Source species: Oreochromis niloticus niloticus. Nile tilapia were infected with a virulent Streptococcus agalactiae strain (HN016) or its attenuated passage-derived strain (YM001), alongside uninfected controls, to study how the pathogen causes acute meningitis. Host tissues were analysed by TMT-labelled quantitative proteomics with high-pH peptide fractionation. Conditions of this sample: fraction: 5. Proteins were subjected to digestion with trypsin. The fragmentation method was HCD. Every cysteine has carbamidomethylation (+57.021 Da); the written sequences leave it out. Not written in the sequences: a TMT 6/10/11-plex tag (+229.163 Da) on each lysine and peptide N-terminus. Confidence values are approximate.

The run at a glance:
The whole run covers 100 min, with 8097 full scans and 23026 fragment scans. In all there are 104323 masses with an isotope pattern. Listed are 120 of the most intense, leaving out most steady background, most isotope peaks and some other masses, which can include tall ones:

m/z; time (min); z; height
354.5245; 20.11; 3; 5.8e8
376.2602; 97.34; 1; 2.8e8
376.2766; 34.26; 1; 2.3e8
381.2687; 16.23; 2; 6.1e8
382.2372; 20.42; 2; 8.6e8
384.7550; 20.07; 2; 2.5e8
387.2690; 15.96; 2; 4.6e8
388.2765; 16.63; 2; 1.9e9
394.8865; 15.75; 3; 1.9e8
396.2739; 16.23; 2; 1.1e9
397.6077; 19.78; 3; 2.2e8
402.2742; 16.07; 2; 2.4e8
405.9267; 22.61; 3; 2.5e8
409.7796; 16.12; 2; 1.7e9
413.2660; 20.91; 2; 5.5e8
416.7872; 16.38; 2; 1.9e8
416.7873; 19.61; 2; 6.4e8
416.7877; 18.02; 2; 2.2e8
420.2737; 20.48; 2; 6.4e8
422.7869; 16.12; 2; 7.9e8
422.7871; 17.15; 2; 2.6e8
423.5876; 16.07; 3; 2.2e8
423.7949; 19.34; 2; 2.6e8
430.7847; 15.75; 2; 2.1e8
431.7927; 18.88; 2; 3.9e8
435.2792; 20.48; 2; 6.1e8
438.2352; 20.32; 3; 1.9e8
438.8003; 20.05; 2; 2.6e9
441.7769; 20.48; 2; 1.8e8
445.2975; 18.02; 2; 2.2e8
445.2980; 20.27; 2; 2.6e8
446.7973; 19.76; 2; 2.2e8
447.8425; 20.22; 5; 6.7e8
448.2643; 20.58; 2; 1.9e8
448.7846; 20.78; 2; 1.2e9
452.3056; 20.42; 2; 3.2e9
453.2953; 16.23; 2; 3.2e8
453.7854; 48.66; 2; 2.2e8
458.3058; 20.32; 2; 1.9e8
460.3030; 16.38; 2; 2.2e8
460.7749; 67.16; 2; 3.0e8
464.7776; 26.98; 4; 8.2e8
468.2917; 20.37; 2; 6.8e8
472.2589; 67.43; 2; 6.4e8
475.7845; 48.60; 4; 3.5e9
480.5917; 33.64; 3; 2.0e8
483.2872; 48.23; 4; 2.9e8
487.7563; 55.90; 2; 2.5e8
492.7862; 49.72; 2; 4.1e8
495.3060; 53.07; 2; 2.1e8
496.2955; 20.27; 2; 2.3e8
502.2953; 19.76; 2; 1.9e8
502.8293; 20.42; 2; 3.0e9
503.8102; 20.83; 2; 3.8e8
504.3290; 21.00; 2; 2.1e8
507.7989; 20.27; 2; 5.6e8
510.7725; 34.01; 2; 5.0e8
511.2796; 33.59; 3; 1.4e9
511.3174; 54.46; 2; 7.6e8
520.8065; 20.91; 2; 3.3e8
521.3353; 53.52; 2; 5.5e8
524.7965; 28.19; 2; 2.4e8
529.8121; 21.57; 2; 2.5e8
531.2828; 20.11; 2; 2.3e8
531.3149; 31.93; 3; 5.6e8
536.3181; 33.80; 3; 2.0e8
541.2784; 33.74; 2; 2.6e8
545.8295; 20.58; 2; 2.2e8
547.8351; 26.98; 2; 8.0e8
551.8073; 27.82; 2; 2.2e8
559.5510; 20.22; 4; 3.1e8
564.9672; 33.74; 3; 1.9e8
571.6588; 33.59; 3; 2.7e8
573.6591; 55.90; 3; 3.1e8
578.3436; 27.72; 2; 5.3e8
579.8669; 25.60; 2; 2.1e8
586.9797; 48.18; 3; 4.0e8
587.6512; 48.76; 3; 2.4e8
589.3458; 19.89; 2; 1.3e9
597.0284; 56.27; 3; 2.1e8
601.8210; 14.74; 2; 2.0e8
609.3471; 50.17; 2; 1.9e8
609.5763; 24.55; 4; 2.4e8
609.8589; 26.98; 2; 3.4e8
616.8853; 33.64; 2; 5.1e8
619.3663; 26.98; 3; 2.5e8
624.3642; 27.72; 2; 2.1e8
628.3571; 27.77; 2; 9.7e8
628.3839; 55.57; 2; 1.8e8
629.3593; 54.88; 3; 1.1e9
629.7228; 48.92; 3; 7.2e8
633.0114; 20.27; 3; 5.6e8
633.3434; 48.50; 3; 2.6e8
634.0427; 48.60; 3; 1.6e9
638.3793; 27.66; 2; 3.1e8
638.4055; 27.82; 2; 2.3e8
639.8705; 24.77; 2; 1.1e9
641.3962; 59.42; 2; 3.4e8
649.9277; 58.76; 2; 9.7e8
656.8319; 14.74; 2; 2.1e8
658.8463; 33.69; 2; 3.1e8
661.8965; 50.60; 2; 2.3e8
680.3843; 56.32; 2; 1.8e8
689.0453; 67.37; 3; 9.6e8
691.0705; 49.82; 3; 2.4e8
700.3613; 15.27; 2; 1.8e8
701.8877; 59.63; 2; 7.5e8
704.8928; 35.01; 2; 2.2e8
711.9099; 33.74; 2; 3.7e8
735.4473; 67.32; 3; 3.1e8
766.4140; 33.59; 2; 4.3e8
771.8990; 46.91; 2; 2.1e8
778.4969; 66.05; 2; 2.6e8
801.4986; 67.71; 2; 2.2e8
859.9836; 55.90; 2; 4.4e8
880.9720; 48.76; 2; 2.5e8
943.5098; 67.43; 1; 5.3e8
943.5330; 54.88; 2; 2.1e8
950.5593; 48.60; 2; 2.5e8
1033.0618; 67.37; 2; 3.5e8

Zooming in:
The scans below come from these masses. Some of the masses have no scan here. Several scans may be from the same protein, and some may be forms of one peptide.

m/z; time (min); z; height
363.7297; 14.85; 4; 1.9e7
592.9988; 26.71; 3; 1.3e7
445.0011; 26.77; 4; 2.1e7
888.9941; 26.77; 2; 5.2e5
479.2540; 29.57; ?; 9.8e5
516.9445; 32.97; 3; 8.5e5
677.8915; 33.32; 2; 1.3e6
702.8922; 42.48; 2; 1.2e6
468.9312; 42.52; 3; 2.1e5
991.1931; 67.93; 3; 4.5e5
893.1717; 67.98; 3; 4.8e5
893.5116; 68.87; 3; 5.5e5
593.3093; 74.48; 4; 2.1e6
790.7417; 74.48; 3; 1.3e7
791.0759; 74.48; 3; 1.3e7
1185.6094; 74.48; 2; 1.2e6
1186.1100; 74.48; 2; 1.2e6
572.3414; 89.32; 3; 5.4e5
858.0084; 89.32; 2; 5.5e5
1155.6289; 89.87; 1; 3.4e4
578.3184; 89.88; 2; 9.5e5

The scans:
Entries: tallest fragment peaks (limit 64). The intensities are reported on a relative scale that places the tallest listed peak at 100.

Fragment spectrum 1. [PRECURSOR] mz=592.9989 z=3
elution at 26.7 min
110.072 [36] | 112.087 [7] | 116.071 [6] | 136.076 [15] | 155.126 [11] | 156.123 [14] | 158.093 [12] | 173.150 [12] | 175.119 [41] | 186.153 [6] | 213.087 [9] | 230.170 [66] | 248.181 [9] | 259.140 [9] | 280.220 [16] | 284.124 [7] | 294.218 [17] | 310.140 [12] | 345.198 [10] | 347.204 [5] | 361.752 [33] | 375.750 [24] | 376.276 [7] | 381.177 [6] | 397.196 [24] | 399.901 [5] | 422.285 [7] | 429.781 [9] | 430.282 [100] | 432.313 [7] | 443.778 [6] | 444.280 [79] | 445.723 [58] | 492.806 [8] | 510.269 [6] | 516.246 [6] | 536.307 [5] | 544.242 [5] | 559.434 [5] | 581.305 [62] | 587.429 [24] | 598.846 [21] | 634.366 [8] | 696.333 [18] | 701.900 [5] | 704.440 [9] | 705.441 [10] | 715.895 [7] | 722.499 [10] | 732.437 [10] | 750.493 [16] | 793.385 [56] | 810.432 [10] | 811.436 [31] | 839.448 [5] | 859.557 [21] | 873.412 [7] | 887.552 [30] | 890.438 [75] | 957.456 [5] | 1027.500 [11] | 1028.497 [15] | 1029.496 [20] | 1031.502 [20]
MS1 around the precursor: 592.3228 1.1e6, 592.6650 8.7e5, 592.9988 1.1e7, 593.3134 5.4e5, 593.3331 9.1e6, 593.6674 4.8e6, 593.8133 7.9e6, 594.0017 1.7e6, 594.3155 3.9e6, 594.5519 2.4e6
Fragment matches: H immonium at 110.072; R-NH3 immonium at 112.087; Y immonium at 136.076; y1-NH3 at 158.093; y1 at 175.119; int. PD at 213.087; whole tag at 230.170; y2-NH3 at 259.140; int. PDA at 284.124; b1++ at 294.218; int. PPD at 310.140; y3 at 347.204; b2++ at 375.750; int. PPDA at 381.177; y7++ at 397.196; b3++ at 444.280; y8++ at 445.723; b4++ at 492.806; y4 at 510.269; int. PPDAY at 544.242; a1 at 559.434; y5 at 581.305; b1 at 587.429; b6++ at 598.846; b7++ at 634.366; y6 at 696.333; b8++ at 715.895; a2 at 722.499; b2 at 750.493; y7 at 793.385; a3 at 859.557; y8-NH3 at 873.412; b3 at 887.552; y8 at 890.438; y9 at 1027.500
Rank 1: KYHPPDAYATR
How sure: confident, 99%
Not ruled out: none close

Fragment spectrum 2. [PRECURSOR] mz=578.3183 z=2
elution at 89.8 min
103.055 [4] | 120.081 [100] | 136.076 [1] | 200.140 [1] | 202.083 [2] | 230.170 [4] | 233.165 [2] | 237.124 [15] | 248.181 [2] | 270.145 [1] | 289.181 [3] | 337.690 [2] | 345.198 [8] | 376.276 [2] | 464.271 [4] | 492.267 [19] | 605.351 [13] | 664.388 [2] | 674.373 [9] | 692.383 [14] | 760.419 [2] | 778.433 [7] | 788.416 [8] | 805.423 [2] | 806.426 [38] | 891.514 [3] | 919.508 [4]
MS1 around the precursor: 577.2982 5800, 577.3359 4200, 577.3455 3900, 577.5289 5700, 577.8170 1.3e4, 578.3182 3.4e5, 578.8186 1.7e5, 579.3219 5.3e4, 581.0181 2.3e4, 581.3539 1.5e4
Fragment matches: F immonium at 120.081; int. SN at 202.083; whole tag at 230.170; y2 at 237.124; b1 at 345.198; a2 at 464.271; b2 at 492.267; b3 at 605.351; a4 at 664.388; b4-H2O at 674.373; b4 at 692.383; a5 at 778.433; b5-H2O at 788.416; b5 at 806.426; a6 at 891.514; b6 at 919.508
Rank 1: DFISNIFA
How sure: probable, 90%
Not ruled out: none close

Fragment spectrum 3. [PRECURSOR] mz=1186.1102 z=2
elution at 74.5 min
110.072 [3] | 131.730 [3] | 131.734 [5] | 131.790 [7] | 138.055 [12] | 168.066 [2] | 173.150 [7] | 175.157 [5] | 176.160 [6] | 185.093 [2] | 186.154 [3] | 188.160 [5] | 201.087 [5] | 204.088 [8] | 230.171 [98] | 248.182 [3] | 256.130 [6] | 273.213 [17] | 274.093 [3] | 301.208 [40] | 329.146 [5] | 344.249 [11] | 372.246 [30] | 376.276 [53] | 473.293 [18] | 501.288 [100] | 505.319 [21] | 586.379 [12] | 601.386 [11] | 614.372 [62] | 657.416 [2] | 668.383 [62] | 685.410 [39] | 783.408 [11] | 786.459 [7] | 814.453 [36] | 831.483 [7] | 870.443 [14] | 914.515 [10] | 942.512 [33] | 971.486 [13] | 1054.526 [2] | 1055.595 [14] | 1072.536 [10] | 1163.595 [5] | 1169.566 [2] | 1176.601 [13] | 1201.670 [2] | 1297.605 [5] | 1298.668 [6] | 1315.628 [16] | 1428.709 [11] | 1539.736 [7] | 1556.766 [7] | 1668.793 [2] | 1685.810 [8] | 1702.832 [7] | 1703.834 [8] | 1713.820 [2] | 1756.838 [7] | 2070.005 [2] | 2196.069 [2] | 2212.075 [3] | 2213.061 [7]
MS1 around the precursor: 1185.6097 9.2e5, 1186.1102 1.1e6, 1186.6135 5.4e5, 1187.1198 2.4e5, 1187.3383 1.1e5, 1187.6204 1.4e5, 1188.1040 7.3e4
Fragment matches: int. AE at 201.087; whole tag at 230.171; a1 at 273.213; b1 at 301.208; int. AEQ at 329.146; a2 at 344.249; b2 at 372.246; y1 at 376.276; a3 at 473.293; b3 at 501.288; y2 at 505.319; a4 at 586.379; b4 at 614.372; a5 at 657.416; y3 at 668.383; b5 at 685.410; y4 at 783.408; a6 at 786.459; b6 at 814.453; y5 at 870.443; a7 at 914.515; b7 at 942.512; y6 at 971.486; y7-H2O at 1054.526; b8 at 1055.595; y7 at 1072.536; precursor-H2O++ at 1176.601; y9-H2O at 1297.605; y9 at 1315.628; y10 at 1428.709; y11-NH3 at 1539.736; y11 at 1556.766; y12-NH3 at 1668.793; y12 at 1685.810; b14 at 1702.832; b14 M+1 at 1703.834; y13 at 1756.838; y16 at 2070.005
Rank 1: AAEIAEQLENTTSDYEK via the M+1 peak
How sure: confident, 99%
Not ruled out: none close

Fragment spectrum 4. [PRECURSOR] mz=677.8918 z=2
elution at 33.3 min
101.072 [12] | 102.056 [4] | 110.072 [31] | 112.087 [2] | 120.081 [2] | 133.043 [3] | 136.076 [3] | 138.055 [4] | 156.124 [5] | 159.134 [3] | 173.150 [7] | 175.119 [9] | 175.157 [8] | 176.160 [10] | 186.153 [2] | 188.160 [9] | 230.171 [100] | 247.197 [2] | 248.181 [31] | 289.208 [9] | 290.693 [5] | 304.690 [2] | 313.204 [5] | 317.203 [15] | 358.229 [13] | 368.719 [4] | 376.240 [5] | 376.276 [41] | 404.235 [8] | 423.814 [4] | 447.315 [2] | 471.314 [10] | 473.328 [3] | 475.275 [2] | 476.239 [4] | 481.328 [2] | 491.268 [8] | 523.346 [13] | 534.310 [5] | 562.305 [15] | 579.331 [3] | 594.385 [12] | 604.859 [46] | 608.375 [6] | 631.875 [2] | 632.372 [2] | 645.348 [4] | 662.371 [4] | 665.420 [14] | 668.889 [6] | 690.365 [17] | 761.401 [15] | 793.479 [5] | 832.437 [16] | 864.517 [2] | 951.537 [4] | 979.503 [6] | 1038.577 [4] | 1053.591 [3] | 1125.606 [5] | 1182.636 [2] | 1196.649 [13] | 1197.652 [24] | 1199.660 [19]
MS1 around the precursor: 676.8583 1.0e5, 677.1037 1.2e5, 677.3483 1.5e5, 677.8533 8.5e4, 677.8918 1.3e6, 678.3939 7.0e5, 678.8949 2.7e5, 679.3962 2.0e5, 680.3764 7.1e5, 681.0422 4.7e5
Fragment matches: Q immonium at 101.072; F immonium at 120.081; whole tag at 230.171; a1 at 289.208; b1 at 317.203; a2 at 376.240; y1 at 376.276; b2 at 404.235; b3 at 491.268; y2 at 523.346; a4 at 534.310; b4 at 562.305; y3 at 594.385; a5 at 662.371; y4 at 665.420; precursor-H2O++ at 668.889; b5 at 690.365; b6 at 761.401; y5 at 793.479; b7 at 832.437; y6 at 864.517; b8 at 979.503; y8 at 1038.577
Rank 1: SSSAQAAFK
How sure: confident, 99%
Not ruled out: none close

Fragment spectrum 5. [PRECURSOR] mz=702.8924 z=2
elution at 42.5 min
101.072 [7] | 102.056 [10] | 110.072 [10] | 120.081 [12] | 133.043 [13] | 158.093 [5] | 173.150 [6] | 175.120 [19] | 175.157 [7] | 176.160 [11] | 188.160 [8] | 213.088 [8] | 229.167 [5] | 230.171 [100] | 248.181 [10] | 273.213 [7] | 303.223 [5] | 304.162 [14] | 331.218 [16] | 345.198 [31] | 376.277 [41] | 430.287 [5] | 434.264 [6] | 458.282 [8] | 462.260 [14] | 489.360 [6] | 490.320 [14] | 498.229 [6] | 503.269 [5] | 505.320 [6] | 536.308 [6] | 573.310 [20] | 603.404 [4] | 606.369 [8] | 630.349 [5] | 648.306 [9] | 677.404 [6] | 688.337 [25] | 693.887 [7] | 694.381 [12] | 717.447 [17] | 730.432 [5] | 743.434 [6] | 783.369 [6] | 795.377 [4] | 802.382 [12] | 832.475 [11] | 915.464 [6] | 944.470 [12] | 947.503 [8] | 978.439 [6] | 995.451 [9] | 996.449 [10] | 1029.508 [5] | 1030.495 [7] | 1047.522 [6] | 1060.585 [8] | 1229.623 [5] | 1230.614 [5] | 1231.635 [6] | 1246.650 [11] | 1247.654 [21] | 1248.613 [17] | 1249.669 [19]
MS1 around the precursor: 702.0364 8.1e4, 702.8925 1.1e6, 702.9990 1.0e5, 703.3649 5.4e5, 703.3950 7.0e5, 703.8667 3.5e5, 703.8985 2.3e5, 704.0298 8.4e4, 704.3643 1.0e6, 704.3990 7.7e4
Fragment matches: whole tag at 230.171; b1 at 345.198; y1 at 376.277; a2 at 430.287; b2 at 458.282; y2 at 490.320; b3 at 573.310; y3 at 603.404; b4 at 688.337; precursor-H2O++ at 693.887; precursor-NH3++ at 694.381; y4 at 717.447; b5 at 802.382; y5 at 832.475; b6 at 915.464; y6 at 947.503; b7 at 1029.508; y7 at 1060.585
Rank 1: DLDDNLNK
How sure: confident, 99%
Not ruled out: none close

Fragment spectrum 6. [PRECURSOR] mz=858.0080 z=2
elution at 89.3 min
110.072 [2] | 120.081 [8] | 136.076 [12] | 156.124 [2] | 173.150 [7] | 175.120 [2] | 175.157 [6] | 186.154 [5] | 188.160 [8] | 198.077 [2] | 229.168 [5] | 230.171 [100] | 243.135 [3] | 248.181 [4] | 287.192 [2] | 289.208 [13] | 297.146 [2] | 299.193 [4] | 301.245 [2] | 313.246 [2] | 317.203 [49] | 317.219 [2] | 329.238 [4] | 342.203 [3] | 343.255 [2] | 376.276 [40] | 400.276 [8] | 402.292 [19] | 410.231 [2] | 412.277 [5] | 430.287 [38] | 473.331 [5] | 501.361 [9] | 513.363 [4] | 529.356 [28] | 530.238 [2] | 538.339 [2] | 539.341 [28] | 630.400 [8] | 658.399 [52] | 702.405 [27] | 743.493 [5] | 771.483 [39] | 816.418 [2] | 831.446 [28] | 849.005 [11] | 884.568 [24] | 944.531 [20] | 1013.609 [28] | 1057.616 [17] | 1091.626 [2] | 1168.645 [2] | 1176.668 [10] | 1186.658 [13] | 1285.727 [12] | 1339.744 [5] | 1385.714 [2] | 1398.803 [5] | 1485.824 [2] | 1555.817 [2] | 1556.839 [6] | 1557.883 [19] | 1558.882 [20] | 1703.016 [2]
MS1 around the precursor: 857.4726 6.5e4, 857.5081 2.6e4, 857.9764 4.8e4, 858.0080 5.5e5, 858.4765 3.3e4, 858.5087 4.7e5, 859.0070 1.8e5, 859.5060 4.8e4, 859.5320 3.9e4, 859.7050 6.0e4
Fragment matches: Y immonium at 136.076; whole tag at 230.171; int. EL at 243.135; a1 at 289.208; b1 at 317.203; int. IVE at 342.203; y1 at 376.276; a2 at 402.292; b2-H2O at 412.277; b2 at 430.287; a3 at 501.361; b3 at 529.356; y2 at 539.341; a4 at 630.400; b4 at 658.399; y3 at 702.405; a5 at 743.493; b5 at 771.483; y4 at 831.446; precursor-H2O++ at 849.005; b6 at 884.568; y5 at 944.531; b7 at 1013.609; y6 at 1057.616; y7-H2O at 1168.645; b8 at 1176.668; y7 at 1186.658; y8 at 1285.727; b9 at 1339.744; y9 at 1398.803
Rank 1: SIVELIEYYK
How sure: confident, 99%
Not ruled out: none close

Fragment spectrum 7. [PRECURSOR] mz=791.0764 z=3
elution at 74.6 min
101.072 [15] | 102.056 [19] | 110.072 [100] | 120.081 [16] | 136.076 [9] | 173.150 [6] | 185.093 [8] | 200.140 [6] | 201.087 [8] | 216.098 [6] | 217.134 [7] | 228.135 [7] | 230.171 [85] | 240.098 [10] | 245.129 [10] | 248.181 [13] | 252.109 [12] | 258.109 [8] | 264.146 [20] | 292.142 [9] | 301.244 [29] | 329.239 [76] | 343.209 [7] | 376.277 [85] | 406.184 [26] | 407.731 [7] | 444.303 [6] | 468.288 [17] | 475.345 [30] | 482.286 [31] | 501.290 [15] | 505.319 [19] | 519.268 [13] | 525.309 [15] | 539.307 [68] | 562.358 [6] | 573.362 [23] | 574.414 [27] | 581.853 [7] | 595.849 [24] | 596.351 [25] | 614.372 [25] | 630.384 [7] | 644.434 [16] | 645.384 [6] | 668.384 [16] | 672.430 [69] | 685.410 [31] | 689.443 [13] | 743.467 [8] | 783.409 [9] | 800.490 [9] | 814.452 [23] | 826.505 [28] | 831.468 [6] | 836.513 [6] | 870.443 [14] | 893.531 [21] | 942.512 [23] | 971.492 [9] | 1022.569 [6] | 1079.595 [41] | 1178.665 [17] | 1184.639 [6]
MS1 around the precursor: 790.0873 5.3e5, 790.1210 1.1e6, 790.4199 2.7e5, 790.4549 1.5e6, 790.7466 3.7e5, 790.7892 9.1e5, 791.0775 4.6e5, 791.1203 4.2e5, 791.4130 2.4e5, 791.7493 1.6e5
Fragment matches: Q immonium at 101.072; E immonium at 102.056; Y immonium at 136.076; whole tag at 230.171; y1 at 376.277; b3 at 501.290; y2 at 505.319; b4 at 614.372; y3 at 668.384; b5 at 685.410; y4 at 783.409; b6 at 814.452; y5 at 870.443; b7 at 942.512; y6 at 971.492; b9 at 1184.639
Rank 1: AAEIAEQLENTTSDYEK via the M+1 peak
How sure: confident, 98%
Not ruled out: none close

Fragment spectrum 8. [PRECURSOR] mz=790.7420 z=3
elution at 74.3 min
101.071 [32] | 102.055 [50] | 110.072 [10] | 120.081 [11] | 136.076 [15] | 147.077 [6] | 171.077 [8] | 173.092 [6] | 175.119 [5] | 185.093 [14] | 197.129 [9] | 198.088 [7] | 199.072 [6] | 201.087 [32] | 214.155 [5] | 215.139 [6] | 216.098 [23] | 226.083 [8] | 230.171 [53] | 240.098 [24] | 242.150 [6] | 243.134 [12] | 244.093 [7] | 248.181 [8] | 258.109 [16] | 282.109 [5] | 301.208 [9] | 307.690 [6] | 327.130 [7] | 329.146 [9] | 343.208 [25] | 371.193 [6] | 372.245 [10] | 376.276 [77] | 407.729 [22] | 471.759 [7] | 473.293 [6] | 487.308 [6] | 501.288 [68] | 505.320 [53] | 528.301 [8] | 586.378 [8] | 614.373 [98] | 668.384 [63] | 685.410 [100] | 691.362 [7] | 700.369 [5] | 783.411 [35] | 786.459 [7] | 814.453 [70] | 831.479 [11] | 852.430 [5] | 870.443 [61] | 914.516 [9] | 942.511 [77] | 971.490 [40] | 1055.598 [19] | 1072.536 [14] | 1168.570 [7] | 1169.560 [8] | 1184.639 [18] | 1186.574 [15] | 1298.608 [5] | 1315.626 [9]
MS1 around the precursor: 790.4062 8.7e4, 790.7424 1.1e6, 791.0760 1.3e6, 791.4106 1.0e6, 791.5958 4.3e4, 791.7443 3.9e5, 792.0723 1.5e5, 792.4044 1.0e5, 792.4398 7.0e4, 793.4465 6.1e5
Fragment matches: Q immonium at 101.071; E immonium at 102.055; Y immonium at 136.076; int. AE-CO at 173.092; int. NT-H2O at 198.088; int. AE at 201.087; int. QL-CO at 214.155; int. EI-CO at 215.139; int. NT at 216.098; int. EN-H2O at 226.083; whole tag at 230.171; int. EQ-H2O at 240.098; int. QL at 242.150; int. EI at 243.134; int. EN at 244.093; int. EQ at 258.109; b1 at 301.208; int. AEQ at 329.146; int. EQL at 371.193; b2 at 372.245; y1 at 376.276; a3 at 473.293; y2-H2O at 487.308; b3 at 501.288; y2 at 505.320; a4 at 586.378; b4 at 614.373; y3 at 668.384; b5 at 685.410; y4 at 783.411; a6 at 786.459; b6 at 814.453; y5-H2O at 852.430; y5 at 870.443; a7 at 914.516; b7 at 942.511; y6 at 971.490; b8 at 1055.598; y7 at 1072.536; y8-H2O at 1168.570; y8-NH3 at 1169.560; b9 at 1184.639; y8 at 1186.574; y9-NH3 at 1298.608; y9 at 1315.626
Rank 1: AAEIAEQLENTTSDYEK
How sure: confident, 99%
Not ruled out: none close

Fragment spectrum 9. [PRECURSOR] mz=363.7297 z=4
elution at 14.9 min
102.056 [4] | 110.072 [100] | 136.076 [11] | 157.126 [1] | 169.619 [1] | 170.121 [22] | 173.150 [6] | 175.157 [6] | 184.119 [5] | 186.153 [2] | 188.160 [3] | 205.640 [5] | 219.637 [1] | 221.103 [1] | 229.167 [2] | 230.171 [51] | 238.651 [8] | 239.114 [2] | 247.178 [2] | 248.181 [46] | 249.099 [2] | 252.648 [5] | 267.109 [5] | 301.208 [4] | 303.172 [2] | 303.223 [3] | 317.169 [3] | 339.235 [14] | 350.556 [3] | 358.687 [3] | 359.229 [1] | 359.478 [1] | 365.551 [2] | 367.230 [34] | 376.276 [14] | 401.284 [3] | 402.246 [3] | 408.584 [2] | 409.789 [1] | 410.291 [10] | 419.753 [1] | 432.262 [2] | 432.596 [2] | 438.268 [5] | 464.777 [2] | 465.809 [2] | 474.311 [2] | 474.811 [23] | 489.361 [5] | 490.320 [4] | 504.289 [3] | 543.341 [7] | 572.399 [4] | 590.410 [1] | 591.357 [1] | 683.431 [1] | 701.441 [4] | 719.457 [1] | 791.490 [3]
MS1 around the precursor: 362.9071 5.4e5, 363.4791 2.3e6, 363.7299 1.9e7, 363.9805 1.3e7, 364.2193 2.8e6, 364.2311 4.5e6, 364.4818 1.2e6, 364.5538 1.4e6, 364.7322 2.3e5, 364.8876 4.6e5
Fragment matches: -
Rank 1: no reliable match

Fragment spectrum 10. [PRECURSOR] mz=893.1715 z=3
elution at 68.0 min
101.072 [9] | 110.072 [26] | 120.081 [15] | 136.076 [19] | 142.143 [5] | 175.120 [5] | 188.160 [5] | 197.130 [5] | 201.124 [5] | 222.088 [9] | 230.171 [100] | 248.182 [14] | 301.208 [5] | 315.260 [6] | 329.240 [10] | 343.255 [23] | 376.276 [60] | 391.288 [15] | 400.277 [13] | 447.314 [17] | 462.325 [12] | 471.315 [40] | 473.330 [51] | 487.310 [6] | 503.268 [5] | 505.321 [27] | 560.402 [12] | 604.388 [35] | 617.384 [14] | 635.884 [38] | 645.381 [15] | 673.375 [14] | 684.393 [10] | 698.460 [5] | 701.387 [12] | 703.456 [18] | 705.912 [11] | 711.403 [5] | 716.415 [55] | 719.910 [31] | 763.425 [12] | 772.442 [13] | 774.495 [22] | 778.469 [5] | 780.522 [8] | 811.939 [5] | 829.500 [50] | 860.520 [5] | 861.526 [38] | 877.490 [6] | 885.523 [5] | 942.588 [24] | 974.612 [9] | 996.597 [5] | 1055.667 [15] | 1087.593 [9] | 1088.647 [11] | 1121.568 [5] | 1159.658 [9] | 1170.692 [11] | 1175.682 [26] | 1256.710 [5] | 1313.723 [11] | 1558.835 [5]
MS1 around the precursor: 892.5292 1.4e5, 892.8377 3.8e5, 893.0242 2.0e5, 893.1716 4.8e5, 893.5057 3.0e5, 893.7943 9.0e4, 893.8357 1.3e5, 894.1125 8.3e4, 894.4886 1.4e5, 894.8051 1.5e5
Fragment matches: int. LS at 201.124; whole tag at 230.171; b1 at 301.208; y1 at 376.276; b2 at 400.277; b3 at 487.310; y2 at 505.321; y3 at 604.388; a5 at 617.384; b5 at 645.381; y4 at 703.456; b6 at 716.415; y5 at 774.495; b7 at 829.500; y6 at 861.526; b8 at 942.588; y7 at 974.612; b9 at 1055.667; y19-NH3++ at 1087.593; y8 at 1088.647; b10 at 1170.692; y9 at 1175.682; y13-CH4SO at 1558.835
Rank 1: AVSTGAIILDM[Oxidation]NASNLSAVVEK
How sure: confident, 99%
Not ruled out: none close

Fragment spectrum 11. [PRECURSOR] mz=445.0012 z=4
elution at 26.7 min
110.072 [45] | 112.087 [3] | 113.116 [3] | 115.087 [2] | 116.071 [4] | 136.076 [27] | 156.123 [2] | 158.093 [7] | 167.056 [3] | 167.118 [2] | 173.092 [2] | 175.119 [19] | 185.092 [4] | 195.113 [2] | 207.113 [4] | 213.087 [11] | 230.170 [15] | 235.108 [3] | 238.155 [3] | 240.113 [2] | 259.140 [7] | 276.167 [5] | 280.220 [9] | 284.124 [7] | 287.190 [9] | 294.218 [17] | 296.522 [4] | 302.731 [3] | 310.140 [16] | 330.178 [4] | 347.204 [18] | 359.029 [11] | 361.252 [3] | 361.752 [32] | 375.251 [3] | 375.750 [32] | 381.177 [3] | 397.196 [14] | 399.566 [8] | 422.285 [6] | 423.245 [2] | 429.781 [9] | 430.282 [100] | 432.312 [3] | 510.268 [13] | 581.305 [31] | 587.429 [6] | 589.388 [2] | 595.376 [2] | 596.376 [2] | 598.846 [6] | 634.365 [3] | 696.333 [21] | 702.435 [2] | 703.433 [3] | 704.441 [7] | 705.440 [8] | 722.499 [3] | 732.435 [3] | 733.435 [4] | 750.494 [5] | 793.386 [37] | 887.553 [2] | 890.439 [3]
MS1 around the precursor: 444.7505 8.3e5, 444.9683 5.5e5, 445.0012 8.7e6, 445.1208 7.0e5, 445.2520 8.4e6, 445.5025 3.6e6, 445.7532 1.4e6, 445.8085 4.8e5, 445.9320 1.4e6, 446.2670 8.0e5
The same neutral mass as scan 1, at another charge and at about the same time. The peaks in common include scan 1's y1, y3, y4, y5, y6, y7, y7++ and y8.
Fragment matches: H immonium at 110.072; R-NH3 immonium at 112.087; Y immonium at 136.076; y1-NH3 at 158.093; int. PP-CO at 167.118; int. AT at 173.092; y1 at 175.119; int. PD-CO at 185.092; int. PP at 195.113; int. AY-CO at 207.113; int. PD at 213.087; whole tag at 230.170; int. AY at 235.108; y2-NH3 at 259.140; y2 at 276.167; int. PDA at 284.124; b1++ at 294.218; b3+++ at 296.522; int. PPD at 310.140; y3-NH3 at 330.178; y3 at 347.204; b2++ at 375.750; int. PPDA at 381.177; y7++ at 397.196; b6+++ at 399.566; b7+++ at 423.245; y4 at 510.268; y5 at 581.305; b1 at 587.429; b6++ at 598.846; b7++ at 634.365; y6 at 696.333; a2 at 722.499; b2 at 750.494; y7 at 793.386; b3 at 887.553; y8 at 890.439
Rank 1: KYHPPDAYATR
How sure: confident, 99%
Not ruled out: none close

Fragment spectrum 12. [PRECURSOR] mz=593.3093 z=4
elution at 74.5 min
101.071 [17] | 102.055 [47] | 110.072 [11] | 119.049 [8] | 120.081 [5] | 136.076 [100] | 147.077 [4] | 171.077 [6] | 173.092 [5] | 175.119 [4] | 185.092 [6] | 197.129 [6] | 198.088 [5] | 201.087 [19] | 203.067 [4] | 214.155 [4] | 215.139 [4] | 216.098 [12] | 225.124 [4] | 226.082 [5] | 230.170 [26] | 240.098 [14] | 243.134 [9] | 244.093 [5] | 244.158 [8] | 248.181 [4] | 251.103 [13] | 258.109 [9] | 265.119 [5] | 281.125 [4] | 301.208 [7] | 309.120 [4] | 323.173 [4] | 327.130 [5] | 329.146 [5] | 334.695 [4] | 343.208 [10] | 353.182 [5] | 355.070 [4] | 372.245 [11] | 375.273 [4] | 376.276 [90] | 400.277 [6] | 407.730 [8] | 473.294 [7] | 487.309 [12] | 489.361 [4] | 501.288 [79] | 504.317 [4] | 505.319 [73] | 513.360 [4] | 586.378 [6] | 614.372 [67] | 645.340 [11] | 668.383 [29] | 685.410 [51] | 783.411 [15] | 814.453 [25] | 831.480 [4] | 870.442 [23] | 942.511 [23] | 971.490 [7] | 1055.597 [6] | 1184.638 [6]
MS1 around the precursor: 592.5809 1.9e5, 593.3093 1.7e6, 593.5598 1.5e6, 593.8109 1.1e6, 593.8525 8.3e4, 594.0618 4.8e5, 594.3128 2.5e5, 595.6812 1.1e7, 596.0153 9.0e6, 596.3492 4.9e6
The same neutral mass as scan 8, in a different charge state and at about the same time. Recurring here: that scan's b8, b9, y1, y2, y3, y4, y5 and y6.
Fragment matches: Q immonium at 101.071; E immonium at 102.055; Y immonium at 136.076; int. AE-CO at 173.092; int. NT-H2O at 198.088; int. AE at 201.087; int. SD at 203.067; int. EI-CO at 215.139; int. NT at 216.098; int. EI-H2O at 225.124; int. EN-H2O at 226.082; whole tag at 230.170; int. EQ-H2O at 240.098; int. EI at 243.134; int. EN at 244.093; y2-H2O++ at 244.158; int. EQ at 258.109; b1 at 301.208; int. AEQ at 329.146; y3++ at 334.695; b2 at 372.245; y1 at 376.276; a3 at 473.294; y2-H2O at 487.309; b3 at 501.288; y2 at 505.319; a4 at 586.378; b4 at 614.372; y3 at 668.383; b5 at 685.410; y4 at 783.411; b6 at 814.453; y5 at 870.442; b7 at 942.511; y6 at 971.490; b8 at 1055.597; b9 at 1184.638
Rank 1: AAEIAEQLENTTSDYEK
How sure: confident, 99%
Not ruled out: none close

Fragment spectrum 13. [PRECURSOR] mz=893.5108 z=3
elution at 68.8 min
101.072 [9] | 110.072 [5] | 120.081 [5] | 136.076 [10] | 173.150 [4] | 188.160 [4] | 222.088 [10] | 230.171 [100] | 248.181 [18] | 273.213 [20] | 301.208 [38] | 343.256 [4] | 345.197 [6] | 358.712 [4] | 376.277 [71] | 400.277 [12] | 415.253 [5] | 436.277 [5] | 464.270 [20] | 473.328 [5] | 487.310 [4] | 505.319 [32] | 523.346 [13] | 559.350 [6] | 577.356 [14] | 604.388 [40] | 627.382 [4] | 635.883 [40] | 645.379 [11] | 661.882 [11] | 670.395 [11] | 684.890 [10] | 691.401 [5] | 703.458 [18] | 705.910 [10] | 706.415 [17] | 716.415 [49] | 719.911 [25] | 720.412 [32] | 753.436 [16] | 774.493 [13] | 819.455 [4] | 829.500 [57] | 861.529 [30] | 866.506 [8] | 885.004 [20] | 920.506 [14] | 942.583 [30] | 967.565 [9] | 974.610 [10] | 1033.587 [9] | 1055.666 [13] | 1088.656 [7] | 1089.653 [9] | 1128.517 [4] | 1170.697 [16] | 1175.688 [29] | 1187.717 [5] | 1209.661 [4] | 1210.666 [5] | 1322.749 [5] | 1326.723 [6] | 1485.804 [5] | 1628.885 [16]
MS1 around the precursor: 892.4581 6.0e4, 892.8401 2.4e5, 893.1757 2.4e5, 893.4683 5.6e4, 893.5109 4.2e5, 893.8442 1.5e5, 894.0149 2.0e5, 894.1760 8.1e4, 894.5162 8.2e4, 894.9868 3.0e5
Fragment matches: whole tag at 230.171; a1 at 273.213; b1 at 301.208; y1 at 376.277; b2 at 400.277; b3 at 487.310; y2 at 505.319; y3 at 604.388; b5 at 645.379; y4 at 703.458; b6 at 716.415; y5 at 774.493; b7 at 829.500; y6 at 861.529; b8 at 942.583; y7 at 974.610; b9 at 1055.666; y8 at 1088.656; y8 M+1 at 1089.653; b10 at 1170.697; y9 at 1175.688
Rank 1: AVSTGAIILDM[Oxidation]NASNLSAVVEK via the M+1 peak
How sure: probable, 85%
Not ruled out: none close

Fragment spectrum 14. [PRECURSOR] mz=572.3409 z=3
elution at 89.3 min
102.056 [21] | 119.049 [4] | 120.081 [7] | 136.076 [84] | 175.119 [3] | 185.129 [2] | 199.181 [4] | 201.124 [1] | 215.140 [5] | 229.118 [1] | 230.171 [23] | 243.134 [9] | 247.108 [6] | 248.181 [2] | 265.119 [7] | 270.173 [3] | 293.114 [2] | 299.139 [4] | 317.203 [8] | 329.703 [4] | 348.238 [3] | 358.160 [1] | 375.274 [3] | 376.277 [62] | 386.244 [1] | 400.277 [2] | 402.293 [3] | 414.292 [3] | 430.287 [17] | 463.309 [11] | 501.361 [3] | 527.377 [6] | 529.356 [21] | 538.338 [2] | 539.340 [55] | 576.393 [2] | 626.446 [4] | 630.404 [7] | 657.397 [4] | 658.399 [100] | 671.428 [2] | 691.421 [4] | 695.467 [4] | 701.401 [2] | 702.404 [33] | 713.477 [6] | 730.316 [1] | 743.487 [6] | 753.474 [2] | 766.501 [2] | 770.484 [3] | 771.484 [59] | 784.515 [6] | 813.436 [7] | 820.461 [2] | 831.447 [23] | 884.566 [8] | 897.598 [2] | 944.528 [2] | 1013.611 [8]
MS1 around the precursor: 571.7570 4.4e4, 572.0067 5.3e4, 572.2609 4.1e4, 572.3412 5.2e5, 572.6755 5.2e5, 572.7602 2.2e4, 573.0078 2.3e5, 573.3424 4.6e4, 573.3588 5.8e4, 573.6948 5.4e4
Same neutral mass as scan 6, at another charge and at about the same time. Shared peaks include that scan's b5, b6, b7, y1, y2, y3, y4 and y5.
Fragment matches: E immonium at 102.056; Y immonium at 136.076; int. VE-CO at 201.124; int. EL-CO at 215.140; int. VE at 229.118; whole tag at 230.171; int. EL at 243.134; int. EY-CO at 265.119; y2++ at 270.173; int. EY at 293.114; b1 at 317.203; y1 at 376.277; a2 at 402.293; b2 at 430.287; a3 at 501.361; b3 at 529.356; y2 at 539.340; a4 at 630.404; b4 at 658.399; y3 at 702.404; a5 at 743.487; b5-H2O at 753.474; b5 at 771.484; y4-H2O at 813.436; y4 at 831.447; b6 at 884.566; y5 at 944.528; b7 at 1013.611
Rank 1: SIVELIEYYK
How sure: confident, 99%
Not ruled out: none close

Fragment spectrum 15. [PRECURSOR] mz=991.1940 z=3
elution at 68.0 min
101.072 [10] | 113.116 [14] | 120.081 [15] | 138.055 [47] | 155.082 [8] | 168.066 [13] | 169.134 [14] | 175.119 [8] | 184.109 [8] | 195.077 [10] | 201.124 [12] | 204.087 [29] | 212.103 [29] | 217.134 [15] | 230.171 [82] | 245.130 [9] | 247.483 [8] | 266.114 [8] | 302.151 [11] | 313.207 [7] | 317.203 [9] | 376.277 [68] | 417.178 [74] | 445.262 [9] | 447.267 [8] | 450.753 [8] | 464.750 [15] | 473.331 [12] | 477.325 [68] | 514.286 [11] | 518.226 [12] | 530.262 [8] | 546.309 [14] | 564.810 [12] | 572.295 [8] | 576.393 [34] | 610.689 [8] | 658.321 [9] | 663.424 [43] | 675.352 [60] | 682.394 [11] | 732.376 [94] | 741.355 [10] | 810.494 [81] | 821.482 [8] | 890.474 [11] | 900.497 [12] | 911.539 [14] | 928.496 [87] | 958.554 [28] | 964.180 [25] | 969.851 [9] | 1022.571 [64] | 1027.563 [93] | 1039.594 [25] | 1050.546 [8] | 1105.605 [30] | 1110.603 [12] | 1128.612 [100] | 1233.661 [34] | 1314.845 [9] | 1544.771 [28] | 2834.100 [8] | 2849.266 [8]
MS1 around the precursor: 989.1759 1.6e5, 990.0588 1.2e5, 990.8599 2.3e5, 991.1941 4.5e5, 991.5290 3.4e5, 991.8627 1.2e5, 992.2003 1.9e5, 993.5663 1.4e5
Fragment matches: Q immonium at 101.072; F immonium at 120.081; int. GP at 155.082; int. VT at 201.124; int. PF-CO at 217.134; whole tag at 230.171; int. PF at 245.130; int. PFG at 302.151; b1 at 317.203; y1 at 376.277; int. PFGD at 417.178; b2 at 445.262; y6-H2O++ at 447.267; y2 at 477.325; int. PFGDI at 530.262; b3 at 546.309; y3 at 576.393; b4-NH3 at 658.321; y4 at 663.424; b4 at 675.352; b5 at 732.376; y5 at 810.494; a7 at 900.497; y6 at 911.539; b7 at 928.496; precursor-CH4SO+++ at 969.851; y7-NH3 at 1022.571; b8 at 1027.563; y7 at 1039.594; b9-H2O at 1110.603; b9 at 1128.612; b13 at 1544.771
Rank 1: SQTEGPVVTPFGDIQM[Oxidation]QTFSVTK
How sure: confident, 99%
Not ruled out: none close

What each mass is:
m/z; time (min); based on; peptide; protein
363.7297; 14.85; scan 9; unassigned; -
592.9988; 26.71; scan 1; KYHPPDAYATR; SLC4A1
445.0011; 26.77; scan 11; KYHPPDAYATR; SLC4A1
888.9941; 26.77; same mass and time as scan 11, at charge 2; KYHPPDAYATR; SLC4A1
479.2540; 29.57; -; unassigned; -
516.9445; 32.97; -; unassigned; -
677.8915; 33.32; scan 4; SSSAQAAFK; CLASP2
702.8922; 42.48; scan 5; DLDDNLNK; CLASP2
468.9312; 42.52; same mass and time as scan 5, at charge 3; DLDDNLNK; CLASP2
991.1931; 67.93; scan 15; SQTEGPVVTPFGDIQM[Oxidation]QTFSVTK; SLC4A1
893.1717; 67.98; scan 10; AVSTGAIILDM[Oxidation]NASNLSAVVEK; SLC4A1
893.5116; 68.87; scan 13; AVSTGAIILDM[Oxidation]NASNLSAVVEK via the M+1 peak; SLC4A1
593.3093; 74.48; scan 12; AAEIAEQLENTTSDYEK; HSPD1
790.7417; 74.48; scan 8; AAEIAEQLENTTSDYEK; HSPD1
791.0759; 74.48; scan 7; AAEIAEQLENTTSDYEK via the M+1 peak; HSPD1
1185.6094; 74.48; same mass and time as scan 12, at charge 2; AAEIAEQLENTTSDYEK; HSPD1
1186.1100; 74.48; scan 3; AAEIAEQLENTTSDYEK via the M+1 peak; HSPD1
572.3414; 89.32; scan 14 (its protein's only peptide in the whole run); SIVELIEYYK; VAV3 (rests on one peptide)
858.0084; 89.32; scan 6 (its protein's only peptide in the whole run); SIVELIEYYK; VAV3 (rests on one peptide)
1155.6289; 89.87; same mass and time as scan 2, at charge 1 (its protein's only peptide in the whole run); DFISNIFA; PIP4K2C (rests on one peptide)
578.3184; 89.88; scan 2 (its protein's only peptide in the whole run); DFISNIFA; PIP4K2C (rests on one peptide)

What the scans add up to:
- Scans 1, 10, 11, 13 and 15: 3 peptides of Anion exchange protein (SLC4A1, I3IWJ6). These scans cover residues 131-152, 180-202 and 826-836 of its 908 residues.
- Scans 4 and 5: 2 peptides of Cytoplasmic linker associated protein 2 (CLASP2, A0A669E8H8). These scans cover residues 254-262 and 317-324 of its 1483 residues.